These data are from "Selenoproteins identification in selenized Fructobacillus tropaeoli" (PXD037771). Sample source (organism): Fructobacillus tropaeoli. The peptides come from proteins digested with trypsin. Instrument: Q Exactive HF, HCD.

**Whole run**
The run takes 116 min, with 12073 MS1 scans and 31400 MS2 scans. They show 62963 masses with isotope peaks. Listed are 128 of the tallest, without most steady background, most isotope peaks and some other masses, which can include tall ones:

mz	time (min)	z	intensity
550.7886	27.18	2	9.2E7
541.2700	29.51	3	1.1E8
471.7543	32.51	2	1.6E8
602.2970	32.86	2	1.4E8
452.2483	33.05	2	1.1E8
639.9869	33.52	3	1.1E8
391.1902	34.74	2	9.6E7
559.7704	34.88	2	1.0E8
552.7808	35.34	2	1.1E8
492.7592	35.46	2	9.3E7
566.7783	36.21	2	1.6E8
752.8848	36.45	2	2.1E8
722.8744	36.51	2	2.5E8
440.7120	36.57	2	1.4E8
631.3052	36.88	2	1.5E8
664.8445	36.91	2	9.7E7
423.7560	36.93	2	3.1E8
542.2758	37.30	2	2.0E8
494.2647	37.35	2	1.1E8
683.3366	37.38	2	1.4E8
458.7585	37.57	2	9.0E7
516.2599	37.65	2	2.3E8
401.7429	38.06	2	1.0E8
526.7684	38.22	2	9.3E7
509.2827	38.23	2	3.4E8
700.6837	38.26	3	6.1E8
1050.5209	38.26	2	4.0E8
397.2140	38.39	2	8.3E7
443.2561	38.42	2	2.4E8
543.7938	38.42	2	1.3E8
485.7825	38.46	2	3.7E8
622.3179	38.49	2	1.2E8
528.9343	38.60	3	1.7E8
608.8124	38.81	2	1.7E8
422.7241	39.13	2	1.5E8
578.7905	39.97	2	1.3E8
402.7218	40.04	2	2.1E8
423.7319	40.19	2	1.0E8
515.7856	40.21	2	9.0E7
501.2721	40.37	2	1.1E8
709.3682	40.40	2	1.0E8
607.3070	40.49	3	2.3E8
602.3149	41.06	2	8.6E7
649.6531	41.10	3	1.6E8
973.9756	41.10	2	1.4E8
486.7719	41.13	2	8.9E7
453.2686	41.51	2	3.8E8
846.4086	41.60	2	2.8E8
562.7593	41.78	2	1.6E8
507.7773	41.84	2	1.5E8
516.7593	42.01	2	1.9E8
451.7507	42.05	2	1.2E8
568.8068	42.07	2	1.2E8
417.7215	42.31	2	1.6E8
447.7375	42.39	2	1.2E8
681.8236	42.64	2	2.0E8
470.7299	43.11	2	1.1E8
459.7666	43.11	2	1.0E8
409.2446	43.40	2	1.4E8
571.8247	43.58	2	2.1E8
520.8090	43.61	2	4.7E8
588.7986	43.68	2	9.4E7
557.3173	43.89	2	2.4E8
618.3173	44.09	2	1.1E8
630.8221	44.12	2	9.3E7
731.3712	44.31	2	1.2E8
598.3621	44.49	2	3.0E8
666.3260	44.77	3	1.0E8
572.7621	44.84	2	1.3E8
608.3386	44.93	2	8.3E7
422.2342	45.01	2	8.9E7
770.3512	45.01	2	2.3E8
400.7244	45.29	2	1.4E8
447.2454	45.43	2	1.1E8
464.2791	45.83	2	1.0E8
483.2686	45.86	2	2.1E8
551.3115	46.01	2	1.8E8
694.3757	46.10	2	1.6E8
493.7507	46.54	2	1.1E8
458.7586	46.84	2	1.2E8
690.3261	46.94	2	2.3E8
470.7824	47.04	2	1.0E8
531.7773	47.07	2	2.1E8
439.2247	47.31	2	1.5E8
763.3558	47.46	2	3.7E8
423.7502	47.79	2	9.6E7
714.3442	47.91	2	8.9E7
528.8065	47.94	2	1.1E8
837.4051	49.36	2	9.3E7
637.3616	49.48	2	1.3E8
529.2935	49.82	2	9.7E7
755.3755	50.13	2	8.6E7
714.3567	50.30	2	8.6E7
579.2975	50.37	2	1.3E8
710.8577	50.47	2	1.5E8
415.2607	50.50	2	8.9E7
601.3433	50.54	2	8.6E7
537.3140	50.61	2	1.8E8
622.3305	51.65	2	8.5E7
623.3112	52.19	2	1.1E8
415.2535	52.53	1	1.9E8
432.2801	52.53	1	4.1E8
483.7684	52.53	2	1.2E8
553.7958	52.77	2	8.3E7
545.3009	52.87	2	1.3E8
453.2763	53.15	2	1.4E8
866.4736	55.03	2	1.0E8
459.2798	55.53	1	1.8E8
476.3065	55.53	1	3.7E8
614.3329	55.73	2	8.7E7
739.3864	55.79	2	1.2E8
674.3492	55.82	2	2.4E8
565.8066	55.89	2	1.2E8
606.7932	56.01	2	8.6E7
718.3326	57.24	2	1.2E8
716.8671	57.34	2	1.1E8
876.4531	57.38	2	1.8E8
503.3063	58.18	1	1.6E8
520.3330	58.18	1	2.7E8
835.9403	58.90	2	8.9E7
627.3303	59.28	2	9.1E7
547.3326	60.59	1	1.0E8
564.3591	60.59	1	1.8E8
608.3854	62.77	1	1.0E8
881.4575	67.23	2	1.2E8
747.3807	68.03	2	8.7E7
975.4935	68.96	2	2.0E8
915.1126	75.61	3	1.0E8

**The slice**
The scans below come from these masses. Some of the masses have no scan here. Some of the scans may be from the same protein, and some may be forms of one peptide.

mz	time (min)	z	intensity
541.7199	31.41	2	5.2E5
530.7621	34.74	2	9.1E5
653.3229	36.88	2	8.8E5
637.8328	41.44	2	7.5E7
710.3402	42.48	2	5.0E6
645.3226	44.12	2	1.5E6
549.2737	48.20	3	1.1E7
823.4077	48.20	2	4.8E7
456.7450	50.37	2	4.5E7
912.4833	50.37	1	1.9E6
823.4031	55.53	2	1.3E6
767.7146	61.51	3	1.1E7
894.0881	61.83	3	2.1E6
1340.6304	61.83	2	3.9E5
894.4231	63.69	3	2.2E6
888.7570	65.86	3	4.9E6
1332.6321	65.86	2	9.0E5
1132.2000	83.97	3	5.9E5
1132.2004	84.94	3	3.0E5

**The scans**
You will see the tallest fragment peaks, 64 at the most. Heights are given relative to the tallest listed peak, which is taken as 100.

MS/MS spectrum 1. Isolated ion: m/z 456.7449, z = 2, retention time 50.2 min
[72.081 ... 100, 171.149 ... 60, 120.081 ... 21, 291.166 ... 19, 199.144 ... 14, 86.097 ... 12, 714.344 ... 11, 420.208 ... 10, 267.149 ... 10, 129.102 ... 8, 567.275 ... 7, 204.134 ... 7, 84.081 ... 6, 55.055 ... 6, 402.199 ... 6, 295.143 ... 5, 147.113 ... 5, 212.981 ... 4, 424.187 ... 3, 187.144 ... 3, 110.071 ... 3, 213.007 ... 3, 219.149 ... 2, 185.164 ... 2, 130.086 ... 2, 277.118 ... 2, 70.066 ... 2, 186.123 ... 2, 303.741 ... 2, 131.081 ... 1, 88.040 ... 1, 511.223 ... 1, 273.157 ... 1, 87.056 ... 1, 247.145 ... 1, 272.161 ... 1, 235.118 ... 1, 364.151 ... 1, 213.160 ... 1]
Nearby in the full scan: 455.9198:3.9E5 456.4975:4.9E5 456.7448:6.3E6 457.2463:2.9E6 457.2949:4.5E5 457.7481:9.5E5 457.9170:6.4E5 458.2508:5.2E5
Interpretation: VVFFESGK
P(correct): 0.99
Protein: ATPase component (GlnQ) (glnQ, A0A3F3HA98)
Peak annotations: 72.081 -> Imm-V, 84.081 -> Imm-K-17, 120.081 -> Imm-F, 129.102 -> y1-18, 130.086 -> y1-17, 147.113 -> y1, 171.149 -> a2, 186.123 -> y2-18, 199.144 -> b2, 204.134 -> y2, 219.149 -> int VF-28, 247.145 -> int VF, 267.149 -> int FF-28, 273.157 -> y3-18, 277.118 -> int FE, 291.166 -> y3, 295.143 -> int FF, 364.151 -> int FES, 402.199 -> y4-18, 420.208 -> y4, 424.187 -> int FFE, 567.275 -> y5, 714.344 -> y6

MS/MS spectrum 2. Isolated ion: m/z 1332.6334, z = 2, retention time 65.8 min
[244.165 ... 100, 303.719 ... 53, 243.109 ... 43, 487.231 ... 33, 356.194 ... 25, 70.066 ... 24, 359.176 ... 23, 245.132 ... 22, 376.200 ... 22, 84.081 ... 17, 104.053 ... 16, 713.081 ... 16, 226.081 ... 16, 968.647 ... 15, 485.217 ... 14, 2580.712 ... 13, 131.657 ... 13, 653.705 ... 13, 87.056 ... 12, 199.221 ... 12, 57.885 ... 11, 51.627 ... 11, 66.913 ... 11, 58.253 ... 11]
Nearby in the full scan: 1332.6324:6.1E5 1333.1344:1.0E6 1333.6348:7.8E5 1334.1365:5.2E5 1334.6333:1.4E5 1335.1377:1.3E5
Interpretation: MLNQLEMPNSGLVEVDGYDISDPK
P(correct): 0.60
Protein: ATPase component (GlnQ) (glnQ, A0A3F3HA98), if the peptide is right
Peak annotations: 70.066 -> Imm-P, 84.081 -> Imm-K-17, 87.056 -> Imm-N, 104.053 -> Imm-M, 244.165 -> y2, 245.132 -> b2, 356.194 -> int LNQ, 359.176 -> b3, 487.231 -> b4

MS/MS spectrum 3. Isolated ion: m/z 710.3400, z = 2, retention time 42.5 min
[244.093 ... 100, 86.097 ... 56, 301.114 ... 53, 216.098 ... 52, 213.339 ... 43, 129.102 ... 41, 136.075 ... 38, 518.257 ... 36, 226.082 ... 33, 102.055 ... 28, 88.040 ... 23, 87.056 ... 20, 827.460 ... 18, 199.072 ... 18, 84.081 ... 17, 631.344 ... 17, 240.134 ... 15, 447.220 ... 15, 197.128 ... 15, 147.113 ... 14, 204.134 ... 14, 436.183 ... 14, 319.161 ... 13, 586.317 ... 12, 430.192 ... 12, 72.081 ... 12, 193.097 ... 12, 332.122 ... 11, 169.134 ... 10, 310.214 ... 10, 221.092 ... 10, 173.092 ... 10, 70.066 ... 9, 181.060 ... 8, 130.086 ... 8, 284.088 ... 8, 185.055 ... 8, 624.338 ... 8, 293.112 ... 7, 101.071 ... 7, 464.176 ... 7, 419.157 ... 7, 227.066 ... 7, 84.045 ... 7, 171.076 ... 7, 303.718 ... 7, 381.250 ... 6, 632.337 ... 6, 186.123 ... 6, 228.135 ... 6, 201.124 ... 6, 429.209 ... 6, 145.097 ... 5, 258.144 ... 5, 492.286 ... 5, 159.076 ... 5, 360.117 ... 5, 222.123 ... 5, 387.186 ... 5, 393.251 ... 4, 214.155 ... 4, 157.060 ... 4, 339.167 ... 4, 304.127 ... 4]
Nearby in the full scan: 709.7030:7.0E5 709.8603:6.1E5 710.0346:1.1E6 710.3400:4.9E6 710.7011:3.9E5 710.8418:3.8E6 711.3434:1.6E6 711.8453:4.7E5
Interpretation: NEGYEPVIAQDGK
P(correct): 0.99
Protein: DNA-binding response regulator (FTRO_0120130, A0A3F3H5H6)
Peak annotations: 70.066 -> Imm-P, 72.081 -> Imm-V, 84.045 -> Imm-E-18, 84.081 -> Imm-K-17, 86.097 -> Imm-L/I, 87.056 -> a1, 88.040 -> Imm-D, 101.071 -> Imm-Q, 102.055 -> Imm-E, 129.102 -> y1-18, 130.086 -> y1-17, 136.075 -> Imm-Y, 147.113 -> y1, 169.134 -> int PV-28, 186.123 -> y2-18, 193.097 -> int GY-28, 197.128 -> int PV, 204.134 -> y2, 216.098 -> a2, 221.092 -> int GY, 226.082 -> b2-18, 227.066 -> b2-17, 244.093 -> b2, 284.088 -> b3-17, 293.112 -> int YE, 301.114 -> b3, 310.214 -> int PVI, 319.161 -> y3, 381.250 -> int PVIA, 429.209 -> y4-18, 430.192 -> y4-17, 436.183 -> a4, 447.220 -> y4, 464.176 -> b4, 518.257 -> y5, 624.338 -> int PVIAQD, 631.344 -> y6, 827.460 -> y8

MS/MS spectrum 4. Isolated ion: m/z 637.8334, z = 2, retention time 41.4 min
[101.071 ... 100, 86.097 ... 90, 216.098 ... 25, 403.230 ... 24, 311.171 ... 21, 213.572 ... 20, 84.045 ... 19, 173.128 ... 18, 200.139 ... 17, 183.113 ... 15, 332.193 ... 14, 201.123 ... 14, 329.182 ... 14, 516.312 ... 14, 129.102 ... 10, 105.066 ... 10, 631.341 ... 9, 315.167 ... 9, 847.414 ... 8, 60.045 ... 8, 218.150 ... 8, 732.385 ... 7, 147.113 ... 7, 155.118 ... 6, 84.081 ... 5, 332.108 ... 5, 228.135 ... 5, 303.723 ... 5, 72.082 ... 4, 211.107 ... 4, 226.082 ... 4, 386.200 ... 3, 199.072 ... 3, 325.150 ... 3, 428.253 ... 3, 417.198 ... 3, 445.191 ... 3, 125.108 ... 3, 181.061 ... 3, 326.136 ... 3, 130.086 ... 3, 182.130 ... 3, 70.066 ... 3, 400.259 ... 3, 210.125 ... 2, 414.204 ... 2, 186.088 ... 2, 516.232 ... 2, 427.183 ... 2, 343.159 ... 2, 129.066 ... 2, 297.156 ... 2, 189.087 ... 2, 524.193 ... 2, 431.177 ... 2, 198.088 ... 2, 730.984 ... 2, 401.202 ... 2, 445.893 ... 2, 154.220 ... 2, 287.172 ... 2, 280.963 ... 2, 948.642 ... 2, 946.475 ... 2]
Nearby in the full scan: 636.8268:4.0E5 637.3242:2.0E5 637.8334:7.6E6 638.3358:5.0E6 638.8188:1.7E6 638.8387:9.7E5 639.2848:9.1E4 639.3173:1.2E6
Interpretation: QSLEDQLKDAK
P(correct): 0.30
Protein: LPXTG-motif cell wall anchor domain protein (FTRO_0560010, A0A3F3H4K7), if the peptide is right
Peak annotations: 60.045 -> Imm-S, 84.045 -> Imm-E-18, 84.081 -> Imm-K-17, 86.097 -> Imm-L/I, 101.071 -> a1, 129.102 -> y1-18, 130.086 -> y1-17, 147.113 -> y1, 198.088 -> b2-18, 199.072 -> b2-17, 200.139 -> y2-18, 201.123 -> y2-17, 216.098 -> b2, 218.150 -> y2, 311.171 -> b3-18, 315.167 -> y3-18, 329.182 -> b3, 428.253 -> int LKDA, 445.191 -> int SLED, 946.475 -> y8

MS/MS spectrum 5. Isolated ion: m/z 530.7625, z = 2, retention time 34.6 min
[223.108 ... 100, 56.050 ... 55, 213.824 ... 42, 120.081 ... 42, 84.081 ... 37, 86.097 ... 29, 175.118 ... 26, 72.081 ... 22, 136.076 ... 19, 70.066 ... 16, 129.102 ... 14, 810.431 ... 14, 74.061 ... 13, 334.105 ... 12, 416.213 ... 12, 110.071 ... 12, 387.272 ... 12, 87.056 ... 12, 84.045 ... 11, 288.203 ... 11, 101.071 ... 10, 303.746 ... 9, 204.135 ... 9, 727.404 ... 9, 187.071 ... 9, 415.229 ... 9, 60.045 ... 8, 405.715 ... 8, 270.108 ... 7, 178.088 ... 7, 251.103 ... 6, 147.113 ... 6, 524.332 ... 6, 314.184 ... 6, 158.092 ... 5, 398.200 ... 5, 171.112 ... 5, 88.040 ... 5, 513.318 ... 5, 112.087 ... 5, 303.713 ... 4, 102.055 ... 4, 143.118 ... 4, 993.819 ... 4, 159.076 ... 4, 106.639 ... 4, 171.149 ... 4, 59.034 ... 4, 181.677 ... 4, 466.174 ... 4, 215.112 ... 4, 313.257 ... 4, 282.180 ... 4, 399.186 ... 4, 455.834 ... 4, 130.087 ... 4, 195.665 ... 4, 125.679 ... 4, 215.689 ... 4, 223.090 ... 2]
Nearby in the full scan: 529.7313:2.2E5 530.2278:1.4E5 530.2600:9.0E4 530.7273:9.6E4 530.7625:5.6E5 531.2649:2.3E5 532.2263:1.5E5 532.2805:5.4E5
Interpretation: SYGDNHVLR
P(correct): 0.99
Protein: ATPase component (GlnQ) (glnQ, A0A3F3HA98)
Peak annotations: 60.045 -> a1, 72.081 -> Imm-V, 86.097 -> Imm-L/I, 87.056 -> Imm-N, 88.040 -> Imm-D, 110.071 -> Imm-H, 112.087 -> Imm-R-17, 136.076 -> Imm-Y, 158.092 -> y1-17, 175.118 -> y1, 223.108 -> a2, 251.103 -> b2, 288.203 -> y2, 387.272 -> y3, 405.715 -> y7^2+, 524.332 -> y4

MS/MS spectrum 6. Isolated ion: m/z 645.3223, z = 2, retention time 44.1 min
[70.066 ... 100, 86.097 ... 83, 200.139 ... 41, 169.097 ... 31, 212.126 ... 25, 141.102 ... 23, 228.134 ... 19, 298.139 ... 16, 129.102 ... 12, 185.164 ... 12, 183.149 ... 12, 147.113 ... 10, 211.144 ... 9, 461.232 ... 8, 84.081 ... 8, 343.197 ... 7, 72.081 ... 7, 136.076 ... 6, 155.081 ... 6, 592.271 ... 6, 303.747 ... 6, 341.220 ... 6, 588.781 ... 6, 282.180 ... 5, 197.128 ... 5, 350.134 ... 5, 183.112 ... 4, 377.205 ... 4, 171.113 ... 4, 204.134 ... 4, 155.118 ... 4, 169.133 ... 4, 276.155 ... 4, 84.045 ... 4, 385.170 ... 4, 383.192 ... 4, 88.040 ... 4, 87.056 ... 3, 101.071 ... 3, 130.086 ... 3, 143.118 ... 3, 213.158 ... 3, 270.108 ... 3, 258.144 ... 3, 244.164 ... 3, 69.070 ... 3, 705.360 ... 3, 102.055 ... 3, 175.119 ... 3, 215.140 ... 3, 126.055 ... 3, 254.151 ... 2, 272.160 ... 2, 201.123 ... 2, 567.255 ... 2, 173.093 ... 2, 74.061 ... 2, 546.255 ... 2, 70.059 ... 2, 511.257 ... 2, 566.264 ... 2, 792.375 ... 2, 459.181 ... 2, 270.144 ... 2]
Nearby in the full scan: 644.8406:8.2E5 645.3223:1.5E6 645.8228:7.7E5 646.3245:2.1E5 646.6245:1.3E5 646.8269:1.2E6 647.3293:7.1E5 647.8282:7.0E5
Interpretation: IPAESSLMGQEK
P(correct): 0.99
Protein: a variant or close relative of UPF0637 family (YktB) (R53137_KAKDMLNK_01324, A0ABM9MZJ3)
Peak annotations: 70.066 -> Imm-P, 84.045 -> Imm-E-18, 84.081 -> Imm-K-17, 86.097 -> Imm-L/I, 101.071 -> Imm-Q, 102.055 -> Imm-E, 129.102 -> y1-18, 130.086 -> y1-17, 141.102 -> int PA-28, 147.113 -> y1, 169.097 -> int PA, 183.112 -> int SL-18, 183.149 -> a2, 201.123 -> int SL, 211.144 -> b2, 258.144 -> y2-18, 276.155 -> y2, 282.180 -> b3, 298.139 -> int PAE, 385.170 -> int PAES, 461.232 -> y4, 588.781 -> y11^2+, 592.271 -> y5, 705.360 -> y6

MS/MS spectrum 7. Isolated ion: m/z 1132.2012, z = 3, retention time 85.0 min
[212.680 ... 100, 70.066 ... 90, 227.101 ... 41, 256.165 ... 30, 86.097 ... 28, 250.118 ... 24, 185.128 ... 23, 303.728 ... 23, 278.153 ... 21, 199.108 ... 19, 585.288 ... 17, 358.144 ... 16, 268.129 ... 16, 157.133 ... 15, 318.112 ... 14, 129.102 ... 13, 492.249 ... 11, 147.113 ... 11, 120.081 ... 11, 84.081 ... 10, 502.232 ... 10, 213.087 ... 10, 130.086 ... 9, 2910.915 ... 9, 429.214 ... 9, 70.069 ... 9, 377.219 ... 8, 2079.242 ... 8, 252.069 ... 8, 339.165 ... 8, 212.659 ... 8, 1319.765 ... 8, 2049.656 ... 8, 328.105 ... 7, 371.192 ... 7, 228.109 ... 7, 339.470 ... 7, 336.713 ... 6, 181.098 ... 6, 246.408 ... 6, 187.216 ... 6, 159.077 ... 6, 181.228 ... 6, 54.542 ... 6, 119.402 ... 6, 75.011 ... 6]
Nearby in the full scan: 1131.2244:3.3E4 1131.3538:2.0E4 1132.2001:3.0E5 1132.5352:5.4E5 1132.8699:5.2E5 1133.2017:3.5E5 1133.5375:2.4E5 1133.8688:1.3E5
Interpretation: ALAMDPDIMLFDEPTSALDPEM(ox)VGDVLDVMK
P(correct): 0.35
Also possible: ALAMDPDIM(ox)LFDEPTSALDPEMVGDVLDVMK (confidence 0.25)
Localization is not certain.
Protein: ATPase component (GlnQ) (glnQ, A0A3F3HA98), if the peptide is right
Peak annotations (top candidate): 70.066 -> Imm-P, 84.081 -> Imm-K-17, 86.097 -> Imm-L/I, 120.081 -> Imm-F, 129.102 -> y1-18, 130.086 -> y1-17, 147.113 -> y1, 157.133 -> a2, 185.128 -> b2, 256.165 -> b3, 278.153 -> y2, 318.112 -> int AMD, 371.192 -> int VGDV, 377.219 -> y3, 492.249 -> y4, 502.232 -> b5, 585.288 -> int PTSALD

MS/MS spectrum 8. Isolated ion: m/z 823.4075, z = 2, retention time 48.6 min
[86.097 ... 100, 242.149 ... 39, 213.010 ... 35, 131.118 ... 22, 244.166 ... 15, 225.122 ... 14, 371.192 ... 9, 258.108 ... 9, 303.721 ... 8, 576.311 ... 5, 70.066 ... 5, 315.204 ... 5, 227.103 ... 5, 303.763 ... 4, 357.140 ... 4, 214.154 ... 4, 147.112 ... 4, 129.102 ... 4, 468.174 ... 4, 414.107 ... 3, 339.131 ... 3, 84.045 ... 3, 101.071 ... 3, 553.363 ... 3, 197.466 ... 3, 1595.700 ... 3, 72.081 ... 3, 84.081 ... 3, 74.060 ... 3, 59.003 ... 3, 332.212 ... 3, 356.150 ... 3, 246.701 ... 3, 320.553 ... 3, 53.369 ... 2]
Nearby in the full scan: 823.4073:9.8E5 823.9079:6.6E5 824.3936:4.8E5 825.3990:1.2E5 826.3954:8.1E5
Interpretation: IQESGTPEEVFNAPK
P(correct): 0.90
Protein: ATPase component (GlnQ) (glnQ, A0A3F3HA98)
Peak annotations: 70.066 -> Imm-P, 72.081 -> Imm-V, 74.060 -> Imm-T, 84.045 -> Imm-E-18, 84.081 -> Imm-K-17, 86.097 -> Imm-L/I, 101.071 -> Imm-Q, 129.102 -> y1-18, 147.112 -> y1, 214.154 -> a2, 225.122 -> b2-17, 227.103 -> int PE, 242.149 -> b2, 244.166 -> y2, 258.108 -> int QE, 315.204 -> y3, 371.192 -> b3, 576.311 -> y5

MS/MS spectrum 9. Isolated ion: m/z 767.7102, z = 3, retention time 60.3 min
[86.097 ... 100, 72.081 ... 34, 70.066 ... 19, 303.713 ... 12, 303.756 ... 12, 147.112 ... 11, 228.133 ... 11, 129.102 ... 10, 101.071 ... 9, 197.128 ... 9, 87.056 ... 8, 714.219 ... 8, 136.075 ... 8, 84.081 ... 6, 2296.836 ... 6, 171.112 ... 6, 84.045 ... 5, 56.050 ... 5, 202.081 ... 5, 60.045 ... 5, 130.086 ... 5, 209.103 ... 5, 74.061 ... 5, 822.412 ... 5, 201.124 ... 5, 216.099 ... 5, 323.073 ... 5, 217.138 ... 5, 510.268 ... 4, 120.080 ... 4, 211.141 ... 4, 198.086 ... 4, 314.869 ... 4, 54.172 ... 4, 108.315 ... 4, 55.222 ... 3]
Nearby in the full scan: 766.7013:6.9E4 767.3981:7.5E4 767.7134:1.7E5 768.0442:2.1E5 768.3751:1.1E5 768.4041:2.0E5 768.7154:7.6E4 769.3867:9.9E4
Interpretation: none found

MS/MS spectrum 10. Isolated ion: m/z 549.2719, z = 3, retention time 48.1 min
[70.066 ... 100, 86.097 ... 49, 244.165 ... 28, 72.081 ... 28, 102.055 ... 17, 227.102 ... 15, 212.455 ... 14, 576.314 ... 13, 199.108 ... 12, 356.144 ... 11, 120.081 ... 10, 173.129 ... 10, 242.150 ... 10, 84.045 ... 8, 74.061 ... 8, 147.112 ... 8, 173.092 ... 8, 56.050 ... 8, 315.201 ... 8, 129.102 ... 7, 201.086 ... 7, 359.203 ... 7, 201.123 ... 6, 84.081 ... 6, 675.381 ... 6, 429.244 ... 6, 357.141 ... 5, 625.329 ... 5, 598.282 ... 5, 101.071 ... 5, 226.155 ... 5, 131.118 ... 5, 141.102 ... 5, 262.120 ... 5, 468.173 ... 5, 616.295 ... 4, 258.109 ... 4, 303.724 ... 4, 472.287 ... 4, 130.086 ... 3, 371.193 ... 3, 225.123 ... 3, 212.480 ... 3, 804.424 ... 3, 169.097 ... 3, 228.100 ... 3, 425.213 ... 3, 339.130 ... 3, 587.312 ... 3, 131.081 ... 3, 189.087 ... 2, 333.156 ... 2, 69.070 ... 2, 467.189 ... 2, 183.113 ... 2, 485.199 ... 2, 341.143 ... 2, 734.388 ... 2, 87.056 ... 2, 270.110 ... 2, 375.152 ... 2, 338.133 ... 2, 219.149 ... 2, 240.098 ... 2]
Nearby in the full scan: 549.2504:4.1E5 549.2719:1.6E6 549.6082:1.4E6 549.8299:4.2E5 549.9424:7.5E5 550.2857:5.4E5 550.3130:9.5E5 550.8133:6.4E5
The same neutral mass as scan 8, at another charge and at about the same time. Shared peaks include that scan's b2, b3, y1, y2, y3 and y5.
Interpretation: IQESGTPEEVFNAPK
P(correct): 0.99
Protein: ATPase component (GlnQ) (glnQ, A0A3F3HA98)
Peak annotations: 70.066 -> Imm-P, 72.081 -> Imm-V, 74.061 -> y1^2+, 84.045 -> Imm-E-18, 84.081 -> Imm-K-17, 86.097 -> Imm-L/I, 87.056 -> Imm-N, 101.071 -> Imm-Q, 102.055 -> Imm-E, 120.081 -> Imm-F, 129.102 -> y1-18, 130.086 -> y1-17, 141.102 -> int AP-28, 147.112 -> y1, 169.097 -> int AP, 199.108 -> int TP, 225.123 -> b2-17, 226.155 -> y2-18, 227.102 -> int PE, 240.098 -> int QE-18, 242.150 -> b2, 244.165 -> y2, 258.109 -> int QE, 262.120 -> int FN, 315.201 -> y3, 333.156 -> int FNA, 338.133 -> int PEE-18, 356.144 -> int PEE, 371.193 -> b3, 375.152 -> int ESGT, 429.244 -> y4, 576.314 -> y5, 598.282 -> b6-18, 616.295 -> b6, 675.381 -> y6, 804.424 -> y7

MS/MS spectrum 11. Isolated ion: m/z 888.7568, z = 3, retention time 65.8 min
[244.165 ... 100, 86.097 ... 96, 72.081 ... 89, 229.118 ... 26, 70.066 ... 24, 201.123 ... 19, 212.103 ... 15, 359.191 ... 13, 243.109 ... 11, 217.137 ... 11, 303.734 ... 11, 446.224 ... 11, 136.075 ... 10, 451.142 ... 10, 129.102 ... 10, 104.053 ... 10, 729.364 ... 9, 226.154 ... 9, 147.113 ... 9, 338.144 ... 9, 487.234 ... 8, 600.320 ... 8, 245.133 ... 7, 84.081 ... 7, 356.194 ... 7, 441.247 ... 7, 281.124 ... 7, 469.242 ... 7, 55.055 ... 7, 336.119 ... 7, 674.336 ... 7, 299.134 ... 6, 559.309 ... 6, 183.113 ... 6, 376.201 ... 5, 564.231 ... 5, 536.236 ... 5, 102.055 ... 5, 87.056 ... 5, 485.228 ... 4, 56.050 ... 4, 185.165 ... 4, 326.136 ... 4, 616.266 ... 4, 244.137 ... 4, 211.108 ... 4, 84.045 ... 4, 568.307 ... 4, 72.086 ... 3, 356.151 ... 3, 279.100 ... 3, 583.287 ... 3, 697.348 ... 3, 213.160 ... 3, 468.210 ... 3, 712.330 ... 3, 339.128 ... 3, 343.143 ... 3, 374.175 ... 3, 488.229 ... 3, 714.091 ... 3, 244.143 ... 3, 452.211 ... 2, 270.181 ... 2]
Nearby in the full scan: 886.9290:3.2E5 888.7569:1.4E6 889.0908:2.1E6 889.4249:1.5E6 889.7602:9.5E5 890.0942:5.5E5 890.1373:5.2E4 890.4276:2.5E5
Interpretation: MLNQLEMPNSGLVEVDGYDISDPK
P(correct): 0.90
Protein: ATPase component (GlnQ) (glnQ, A0A3F3HA98)
Peak annotations: 70.066 -> Imm-P, 72.081 -> Imm-V, 84.045 -> Imm-E-18, 84.081 -> Imm-K-17, 86.097 -> Imm-L/I, 87.056 -> Imm-N, 102.055 -> Imm-E, 104.053 -> Imm-M, 129.102 -> y1-18, 136.075 -> Imm-Y, 147.113 -> y1, 183.113 -> int IS-18, 185.165 -> int LV-28, 201.123 -> int IS, 211.108 -> int VE-18, 212.103 -> int PN, 213.160 -> int LV, 217.137 -> a2, 226.154 -> y2-18, 229.118 -> int VE, 243.109 -> int NQ, 244.165 -> y2, 245.133 -> b2, 270.181 -> int GLV, 279.100 -> int YD, 281.124 -> int PNS-18, 299.134 -> int PNS, 336.119 -> int DGY, 343.143 -> int MPN, 356.194 -> int LNQ, 359.191 -> y3, 374.175 -> int LEM, 446.224 -> y4, 469.242 -> int PNSGL, 487.234 -> b4, 559.309 -> y5, 568.307 -> int PNSGLV, 583.287 -> b5-17, 600.320 -> b5, 674.336 -> y6, 712.330 -> b6-17, 729.364 -> b6

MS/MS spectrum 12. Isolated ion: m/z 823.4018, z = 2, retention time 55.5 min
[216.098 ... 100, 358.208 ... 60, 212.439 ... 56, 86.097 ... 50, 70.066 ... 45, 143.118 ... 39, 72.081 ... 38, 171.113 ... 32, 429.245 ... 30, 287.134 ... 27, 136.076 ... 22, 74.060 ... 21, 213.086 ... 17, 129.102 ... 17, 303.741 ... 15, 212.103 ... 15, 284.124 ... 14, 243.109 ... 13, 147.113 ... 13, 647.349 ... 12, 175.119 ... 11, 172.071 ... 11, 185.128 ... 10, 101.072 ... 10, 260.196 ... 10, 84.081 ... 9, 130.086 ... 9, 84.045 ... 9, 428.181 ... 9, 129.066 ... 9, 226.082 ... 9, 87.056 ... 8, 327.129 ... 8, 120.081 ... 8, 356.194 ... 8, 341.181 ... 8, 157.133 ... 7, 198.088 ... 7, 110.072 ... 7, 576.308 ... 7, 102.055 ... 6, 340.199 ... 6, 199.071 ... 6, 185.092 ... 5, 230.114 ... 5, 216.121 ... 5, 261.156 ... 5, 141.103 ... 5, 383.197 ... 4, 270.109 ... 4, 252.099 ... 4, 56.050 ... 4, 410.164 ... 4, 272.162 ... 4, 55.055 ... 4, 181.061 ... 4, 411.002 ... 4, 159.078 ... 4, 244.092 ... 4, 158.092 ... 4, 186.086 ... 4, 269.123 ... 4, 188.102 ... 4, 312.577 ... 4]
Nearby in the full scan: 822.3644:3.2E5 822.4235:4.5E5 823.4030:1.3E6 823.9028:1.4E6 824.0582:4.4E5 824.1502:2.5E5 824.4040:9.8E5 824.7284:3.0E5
Interpretation: TNAPDNTWVAFAPNK
P(correct): 0.99
Protein: UPF0637 family (YktB) (R53137_KAKDMLNK_01324, A0ABM9MZJ3)
Peak annotations: 70.066 -> Imm-P, 72.081 -> Imm-V, 74.060 -> a1, 84.081 -> Imm-K-17, 87.056 -> Imm-N, 120.081 -> Imm-F, 129.102 -> y1-18, 130.086 -> y1-17, 143.118 -> int VA-28, 147.113 -> y1, 158.092 -> int NA-28, 171.113 -> int VA, 185.092 -> int PD-28, 186.086 -> int NA, 188.102 -> a2, 198.088 -> b2-18, 199.071 -> b2-17, 212.103 -> int PN, 213.086 -> int PD, 216.098 -> b2, 261.156 -> y2, 269.123 -> b3-18, 270.109 -> b3-17, 284.124 -> int APD, 287.134 -> b3, 327.129 -> int PDN, 340.199 -> y3-18, 341.181 -> y3-17, 358.208 -> y3, 429.245 -> y4, 576.308 -> y5, 647.349 -> y6

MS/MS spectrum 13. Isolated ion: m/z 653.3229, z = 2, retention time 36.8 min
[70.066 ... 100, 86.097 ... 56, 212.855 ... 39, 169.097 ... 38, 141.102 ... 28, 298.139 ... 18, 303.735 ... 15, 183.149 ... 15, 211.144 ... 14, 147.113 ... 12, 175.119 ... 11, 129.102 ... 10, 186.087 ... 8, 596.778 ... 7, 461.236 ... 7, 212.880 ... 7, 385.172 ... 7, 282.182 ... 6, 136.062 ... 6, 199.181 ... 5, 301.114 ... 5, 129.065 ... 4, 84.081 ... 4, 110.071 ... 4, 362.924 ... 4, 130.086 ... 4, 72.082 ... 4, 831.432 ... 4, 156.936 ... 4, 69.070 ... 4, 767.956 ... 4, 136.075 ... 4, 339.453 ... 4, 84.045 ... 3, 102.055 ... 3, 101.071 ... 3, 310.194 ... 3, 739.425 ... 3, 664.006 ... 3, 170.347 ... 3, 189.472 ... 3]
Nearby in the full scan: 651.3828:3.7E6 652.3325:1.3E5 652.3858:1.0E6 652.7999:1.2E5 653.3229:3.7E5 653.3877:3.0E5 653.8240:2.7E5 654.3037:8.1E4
Against scan 6, this peptide measures about 16.00 Da heavier. The peaks in common include scan 6's b2, b3, y1 and y4. Shifted by that mass, divided by the ion's charge: scan 6's y11^2+ to 596.778.
Interpretation: IPAESSLM(ox)GQEK
P(correct): 0.90
Protein: a variant or close relative of UPF0637 family (YktB) (R53137_KAKDMLNK_01324, A0ABM9MZJ3)
Peak annotations: 70.066 -> Imm-P, 84.045 -> Imm-E-18, 84.081 -> Imm-K-17, 86.097 -> Imm-L/I, 101.071 -> Imm-Q, 102.055 -> Imm-E, 129.102 -> y1-18, 130.086 -> y1-17, 141.102 -> int PA-28, 147.113 -> y1, 169.097 -> int PA, 183.149 -> a2, 186.087 -> int GQ, 211.144 -> b2, 282.182 -> b3, 298.139 -> int PAE, 385.172 -> int PAES, 461.236 -> y4, 596.778 -> y11^2+

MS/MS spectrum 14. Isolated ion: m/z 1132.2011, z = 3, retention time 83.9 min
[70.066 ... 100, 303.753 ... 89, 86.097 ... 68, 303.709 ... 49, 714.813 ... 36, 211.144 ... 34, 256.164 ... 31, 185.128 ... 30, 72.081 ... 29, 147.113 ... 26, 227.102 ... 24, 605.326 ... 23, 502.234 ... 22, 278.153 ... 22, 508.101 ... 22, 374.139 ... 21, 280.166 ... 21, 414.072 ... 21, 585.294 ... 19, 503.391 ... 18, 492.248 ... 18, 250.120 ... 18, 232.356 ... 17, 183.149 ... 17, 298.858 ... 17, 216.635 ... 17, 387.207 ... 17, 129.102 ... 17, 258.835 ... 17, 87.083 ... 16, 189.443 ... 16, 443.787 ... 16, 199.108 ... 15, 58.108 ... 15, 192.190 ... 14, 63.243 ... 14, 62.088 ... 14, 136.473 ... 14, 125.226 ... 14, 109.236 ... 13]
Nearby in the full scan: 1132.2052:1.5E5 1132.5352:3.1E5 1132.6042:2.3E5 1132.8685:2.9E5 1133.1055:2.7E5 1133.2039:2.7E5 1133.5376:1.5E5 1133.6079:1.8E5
Interpretation: ALAMDPDIMLFDEPTSALDPEM(ox)VGDVLDVMK
P(correct): 0.50
Also possible: ALAMDPDIM(ox)LFDEPTSALDPEMVGDVLDVMK (confidence 0.40)
Localization is not certain.
Protein: ATPase component (GlnQ) (glnQ, A0A3F3HA98)
Peak annotations (top candidate): 70.066 -> Imm-P, 72.081 -> Imm-V, 86.097 -> Imm-L/I, 129.102 -> y1-18, 147.113 -> y1, 185.128 -> b2, 256.164 -> b3, 278.153 -> y2, 374.139 -> int PEM(ox), 387.207 -> b4, 492.248 -> y4, 502.234 -> b5, 605.326 -> y5

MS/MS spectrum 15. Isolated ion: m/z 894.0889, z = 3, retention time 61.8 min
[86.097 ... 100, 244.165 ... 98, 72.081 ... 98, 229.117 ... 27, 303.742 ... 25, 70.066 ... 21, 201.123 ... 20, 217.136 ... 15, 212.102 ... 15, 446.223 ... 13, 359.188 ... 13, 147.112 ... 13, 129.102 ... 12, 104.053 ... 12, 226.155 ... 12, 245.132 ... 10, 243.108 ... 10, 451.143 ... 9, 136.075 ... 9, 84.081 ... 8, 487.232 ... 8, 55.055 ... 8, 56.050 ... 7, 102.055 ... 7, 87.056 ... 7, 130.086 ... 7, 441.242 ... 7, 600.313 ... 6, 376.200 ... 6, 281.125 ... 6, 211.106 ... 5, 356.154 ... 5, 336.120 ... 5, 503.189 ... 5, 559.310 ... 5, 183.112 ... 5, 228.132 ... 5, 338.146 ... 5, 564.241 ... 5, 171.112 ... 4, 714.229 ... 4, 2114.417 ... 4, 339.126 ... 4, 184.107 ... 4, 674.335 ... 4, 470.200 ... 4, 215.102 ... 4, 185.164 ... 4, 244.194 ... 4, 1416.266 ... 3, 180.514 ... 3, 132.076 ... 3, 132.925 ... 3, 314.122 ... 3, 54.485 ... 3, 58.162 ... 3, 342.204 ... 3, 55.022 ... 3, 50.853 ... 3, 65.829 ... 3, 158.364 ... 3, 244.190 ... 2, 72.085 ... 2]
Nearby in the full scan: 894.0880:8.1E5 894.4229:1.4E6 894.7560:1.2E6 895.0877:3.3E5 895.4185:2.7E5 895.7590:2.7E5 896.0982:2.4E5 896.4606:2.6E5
Against scan 11, the neutral mass is about 16.00 Da heavier. Recurring here: that scan's b4, b5, y1, y2, y3, y4, y5 and y6.
Interpretation: MLNQLEM(ox)PNSGLVEVDGYDISDPK
P(correct): 0.90
Protein: ATPase component (GlnQ) (glnQ, A0A3F3HA98)
Peak annotations: 70.066 -> Imm-P, 72.081 -> Imm-V, 84.081 -> Imm-K-17, 86.097 -> Imm-L/I, 87.056 -> Imm-N, 102.055 -> Imm-E, 104.053 -> Imm-M, 129.102 -> y1-18, 130.086 -> y1-17, 136.075 -> Imm-Y, 147.112 -> y1, 171.112 -> int GL, 183.112 -> int IS-18, 184.107 -> int PN-28, 201.123 -> int IS, 211.106 -> int VE-18, 212.102 -> int PN, 215.102 -> y4-17^2+, 217.136 -> a2, 226.155 -> y2-18, 228.132 -> int LN, 229.117 -> int VE, 243.108 -> int NQ, 244.165 -> y2, 245.132 -> b2, 336.120 -> int DGY, 342.204 -> int LVE, 356.154 -> int PNSG, 359.188 -> y3, 446.223 -> y4, 451.143 -> int DGYD, 470.200 -> b4-17, 487.232 -> b4, 559.310 -> y5, 600.313 -> b5, 674.335 -> y6

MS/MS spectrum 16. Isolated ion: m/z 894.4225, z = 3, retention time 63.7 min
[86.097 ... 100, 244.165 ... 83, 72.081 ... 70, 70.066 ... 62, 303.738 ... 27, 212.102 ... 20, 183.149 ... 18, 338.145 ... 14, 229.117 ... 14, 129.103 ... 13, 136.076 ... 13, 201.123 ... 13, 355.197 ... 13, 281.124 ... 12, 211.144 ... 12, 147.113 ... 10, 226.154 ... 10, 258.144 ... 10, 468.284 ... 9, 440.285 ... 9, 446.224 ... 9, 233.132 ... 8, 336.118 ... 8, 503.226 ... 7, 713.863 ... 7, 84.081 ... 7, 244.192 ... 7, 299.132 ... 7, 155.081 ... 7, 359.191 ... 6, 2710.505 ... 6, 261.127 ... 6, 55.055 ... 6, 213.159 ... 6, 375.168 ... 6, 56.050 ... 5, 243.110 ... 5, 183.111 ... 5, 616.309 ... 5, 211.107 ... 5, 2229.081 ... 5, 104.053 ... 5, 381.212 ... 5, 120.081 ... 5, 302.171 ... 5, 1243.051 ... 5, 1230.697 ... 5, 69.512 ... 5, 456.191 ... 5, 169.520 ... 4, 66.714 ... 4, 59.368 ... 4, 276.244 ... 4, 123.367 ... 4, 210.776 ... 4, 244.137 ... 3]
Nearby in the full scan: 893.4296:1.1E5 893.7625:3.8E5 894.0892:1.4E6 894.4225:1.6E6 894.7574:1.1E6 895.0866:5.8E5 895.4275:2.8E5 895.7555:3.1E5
Interpretation: M(ox)LNQLEMPNSGLVEVDGYDISDPK picked at isotope +1
P(correct): 0.90
Protein: ATPase component (GlnQ) (glnQ, A0A3F3HA98)
Peak annotations: 70.066 -> Imm-P, 72.081 -> Imm-V, 84.081 -> Imm-K-17, 86.097 -> Imm-L/I, 104.053 -> Imm-M, 129.103 -> y1-18, 136.076 -> Imm-Y, 147.113 -> y1, 183.111 -> int IS-18, 201.123 -> int IS, 211.107 -> int VE-18, 212.102 -> int PN, 213.159 -> int LV, 226.154 -> y2-18, 229.117 -> int VE, 233.132 -> a2, 243.110 -> int NQ, 244.165 -> y2, 258.144 -> int SGL, 261.127 -> b2, 281.124 -> int PNS-18, 299.132 -> int PNS, 336.118 -> int DGY, 359.191 -> y3, 375.168 -> b3, 446.224 -> y4, 503.226 -> b4, 616.309 -> b5

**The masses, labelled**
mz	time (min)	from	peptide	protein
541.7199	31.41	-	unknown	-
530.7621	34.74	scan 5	SYGDNHVLR	glnQ
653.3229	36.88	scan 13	IPAESSLM(ox)GQEK	a variant or close relative of UPF0637 family (YktB) (A0ABM9MZJ3)
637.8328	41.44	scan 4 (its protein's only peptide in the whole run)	QSLEDQLKDAK (only a guess)	LPXTG-motif cell wall anchor domain protein (A0A3F3H4K7), if the peptide is right (rests on one peptide)
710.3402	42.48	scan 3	NEGYEPVIAQDGK	DNA-binding response regulator (A0A3F3H5H6)
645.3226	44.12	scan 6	IPAESSLMGQEK	a variant or close relative of UPF0637 family (YktB) (A0ABM9MZJ3)
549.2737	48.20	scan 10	IQESGTPEEVFNAPK	glnQ
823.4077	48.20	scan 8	IQESGTPEEVFNAPK	glnQ
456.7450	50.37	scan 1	VVFFESGK	glnQ
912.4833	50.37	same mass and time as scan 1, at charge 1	VVFFESGK	glnQ
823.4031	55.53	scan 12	TNAPDNTWVAFAPNK	UPF0637 family (YktB) (A0ABM9MZJ3)
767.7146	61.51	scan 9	unknown	-
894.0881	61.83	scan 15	MLNQLEM(ox)PNSGLVEVDGYDISDPK	glnQ
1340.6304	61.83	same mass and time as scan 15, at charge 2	MLNQLEM(ox)PNSGLVEVDGYDISDPK	glnQ
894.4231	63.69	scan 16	M(ox)LNQLEMPNSGLVEVDGYDISDPK picked at isotope +1	glnQ
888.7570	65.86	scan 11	MLNQLEMPNSGLVEVDGYDISDPK	glnQ
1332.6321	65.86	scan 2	MLNQLEMPNSGLVEVDGYDISDPK (uncertain)	glnQ, if the peptide is right
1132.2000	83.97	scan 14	ALAMDPDIMLFDEPTSALDPEM(ox)VGDVLDVMK (site uncertain)	glnQ
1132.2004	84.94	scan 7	ALAMDPDIMLFDEPTSALDPEM(ox)VGDVLDVMK (only a guess)	glnQ, if the peptide is right

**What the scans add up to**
- Scans 1, 5, 8, 10, 11, 14, 15 and 16: 5 peptides of ATPase component (GlnQ) (glnQ, A0A3F3HA98). These scans cover residues 17-25, 53-76, 157-187 and 213-235 of its 249 residues. Scans 2 and 7 may belong here too.
- Scans 6, 12 and 13: 2 peptides of UPF0637 family (YktB) (R53137_KAKDMLNK_01324, A0ABM9MZJ3) or of its close relatives.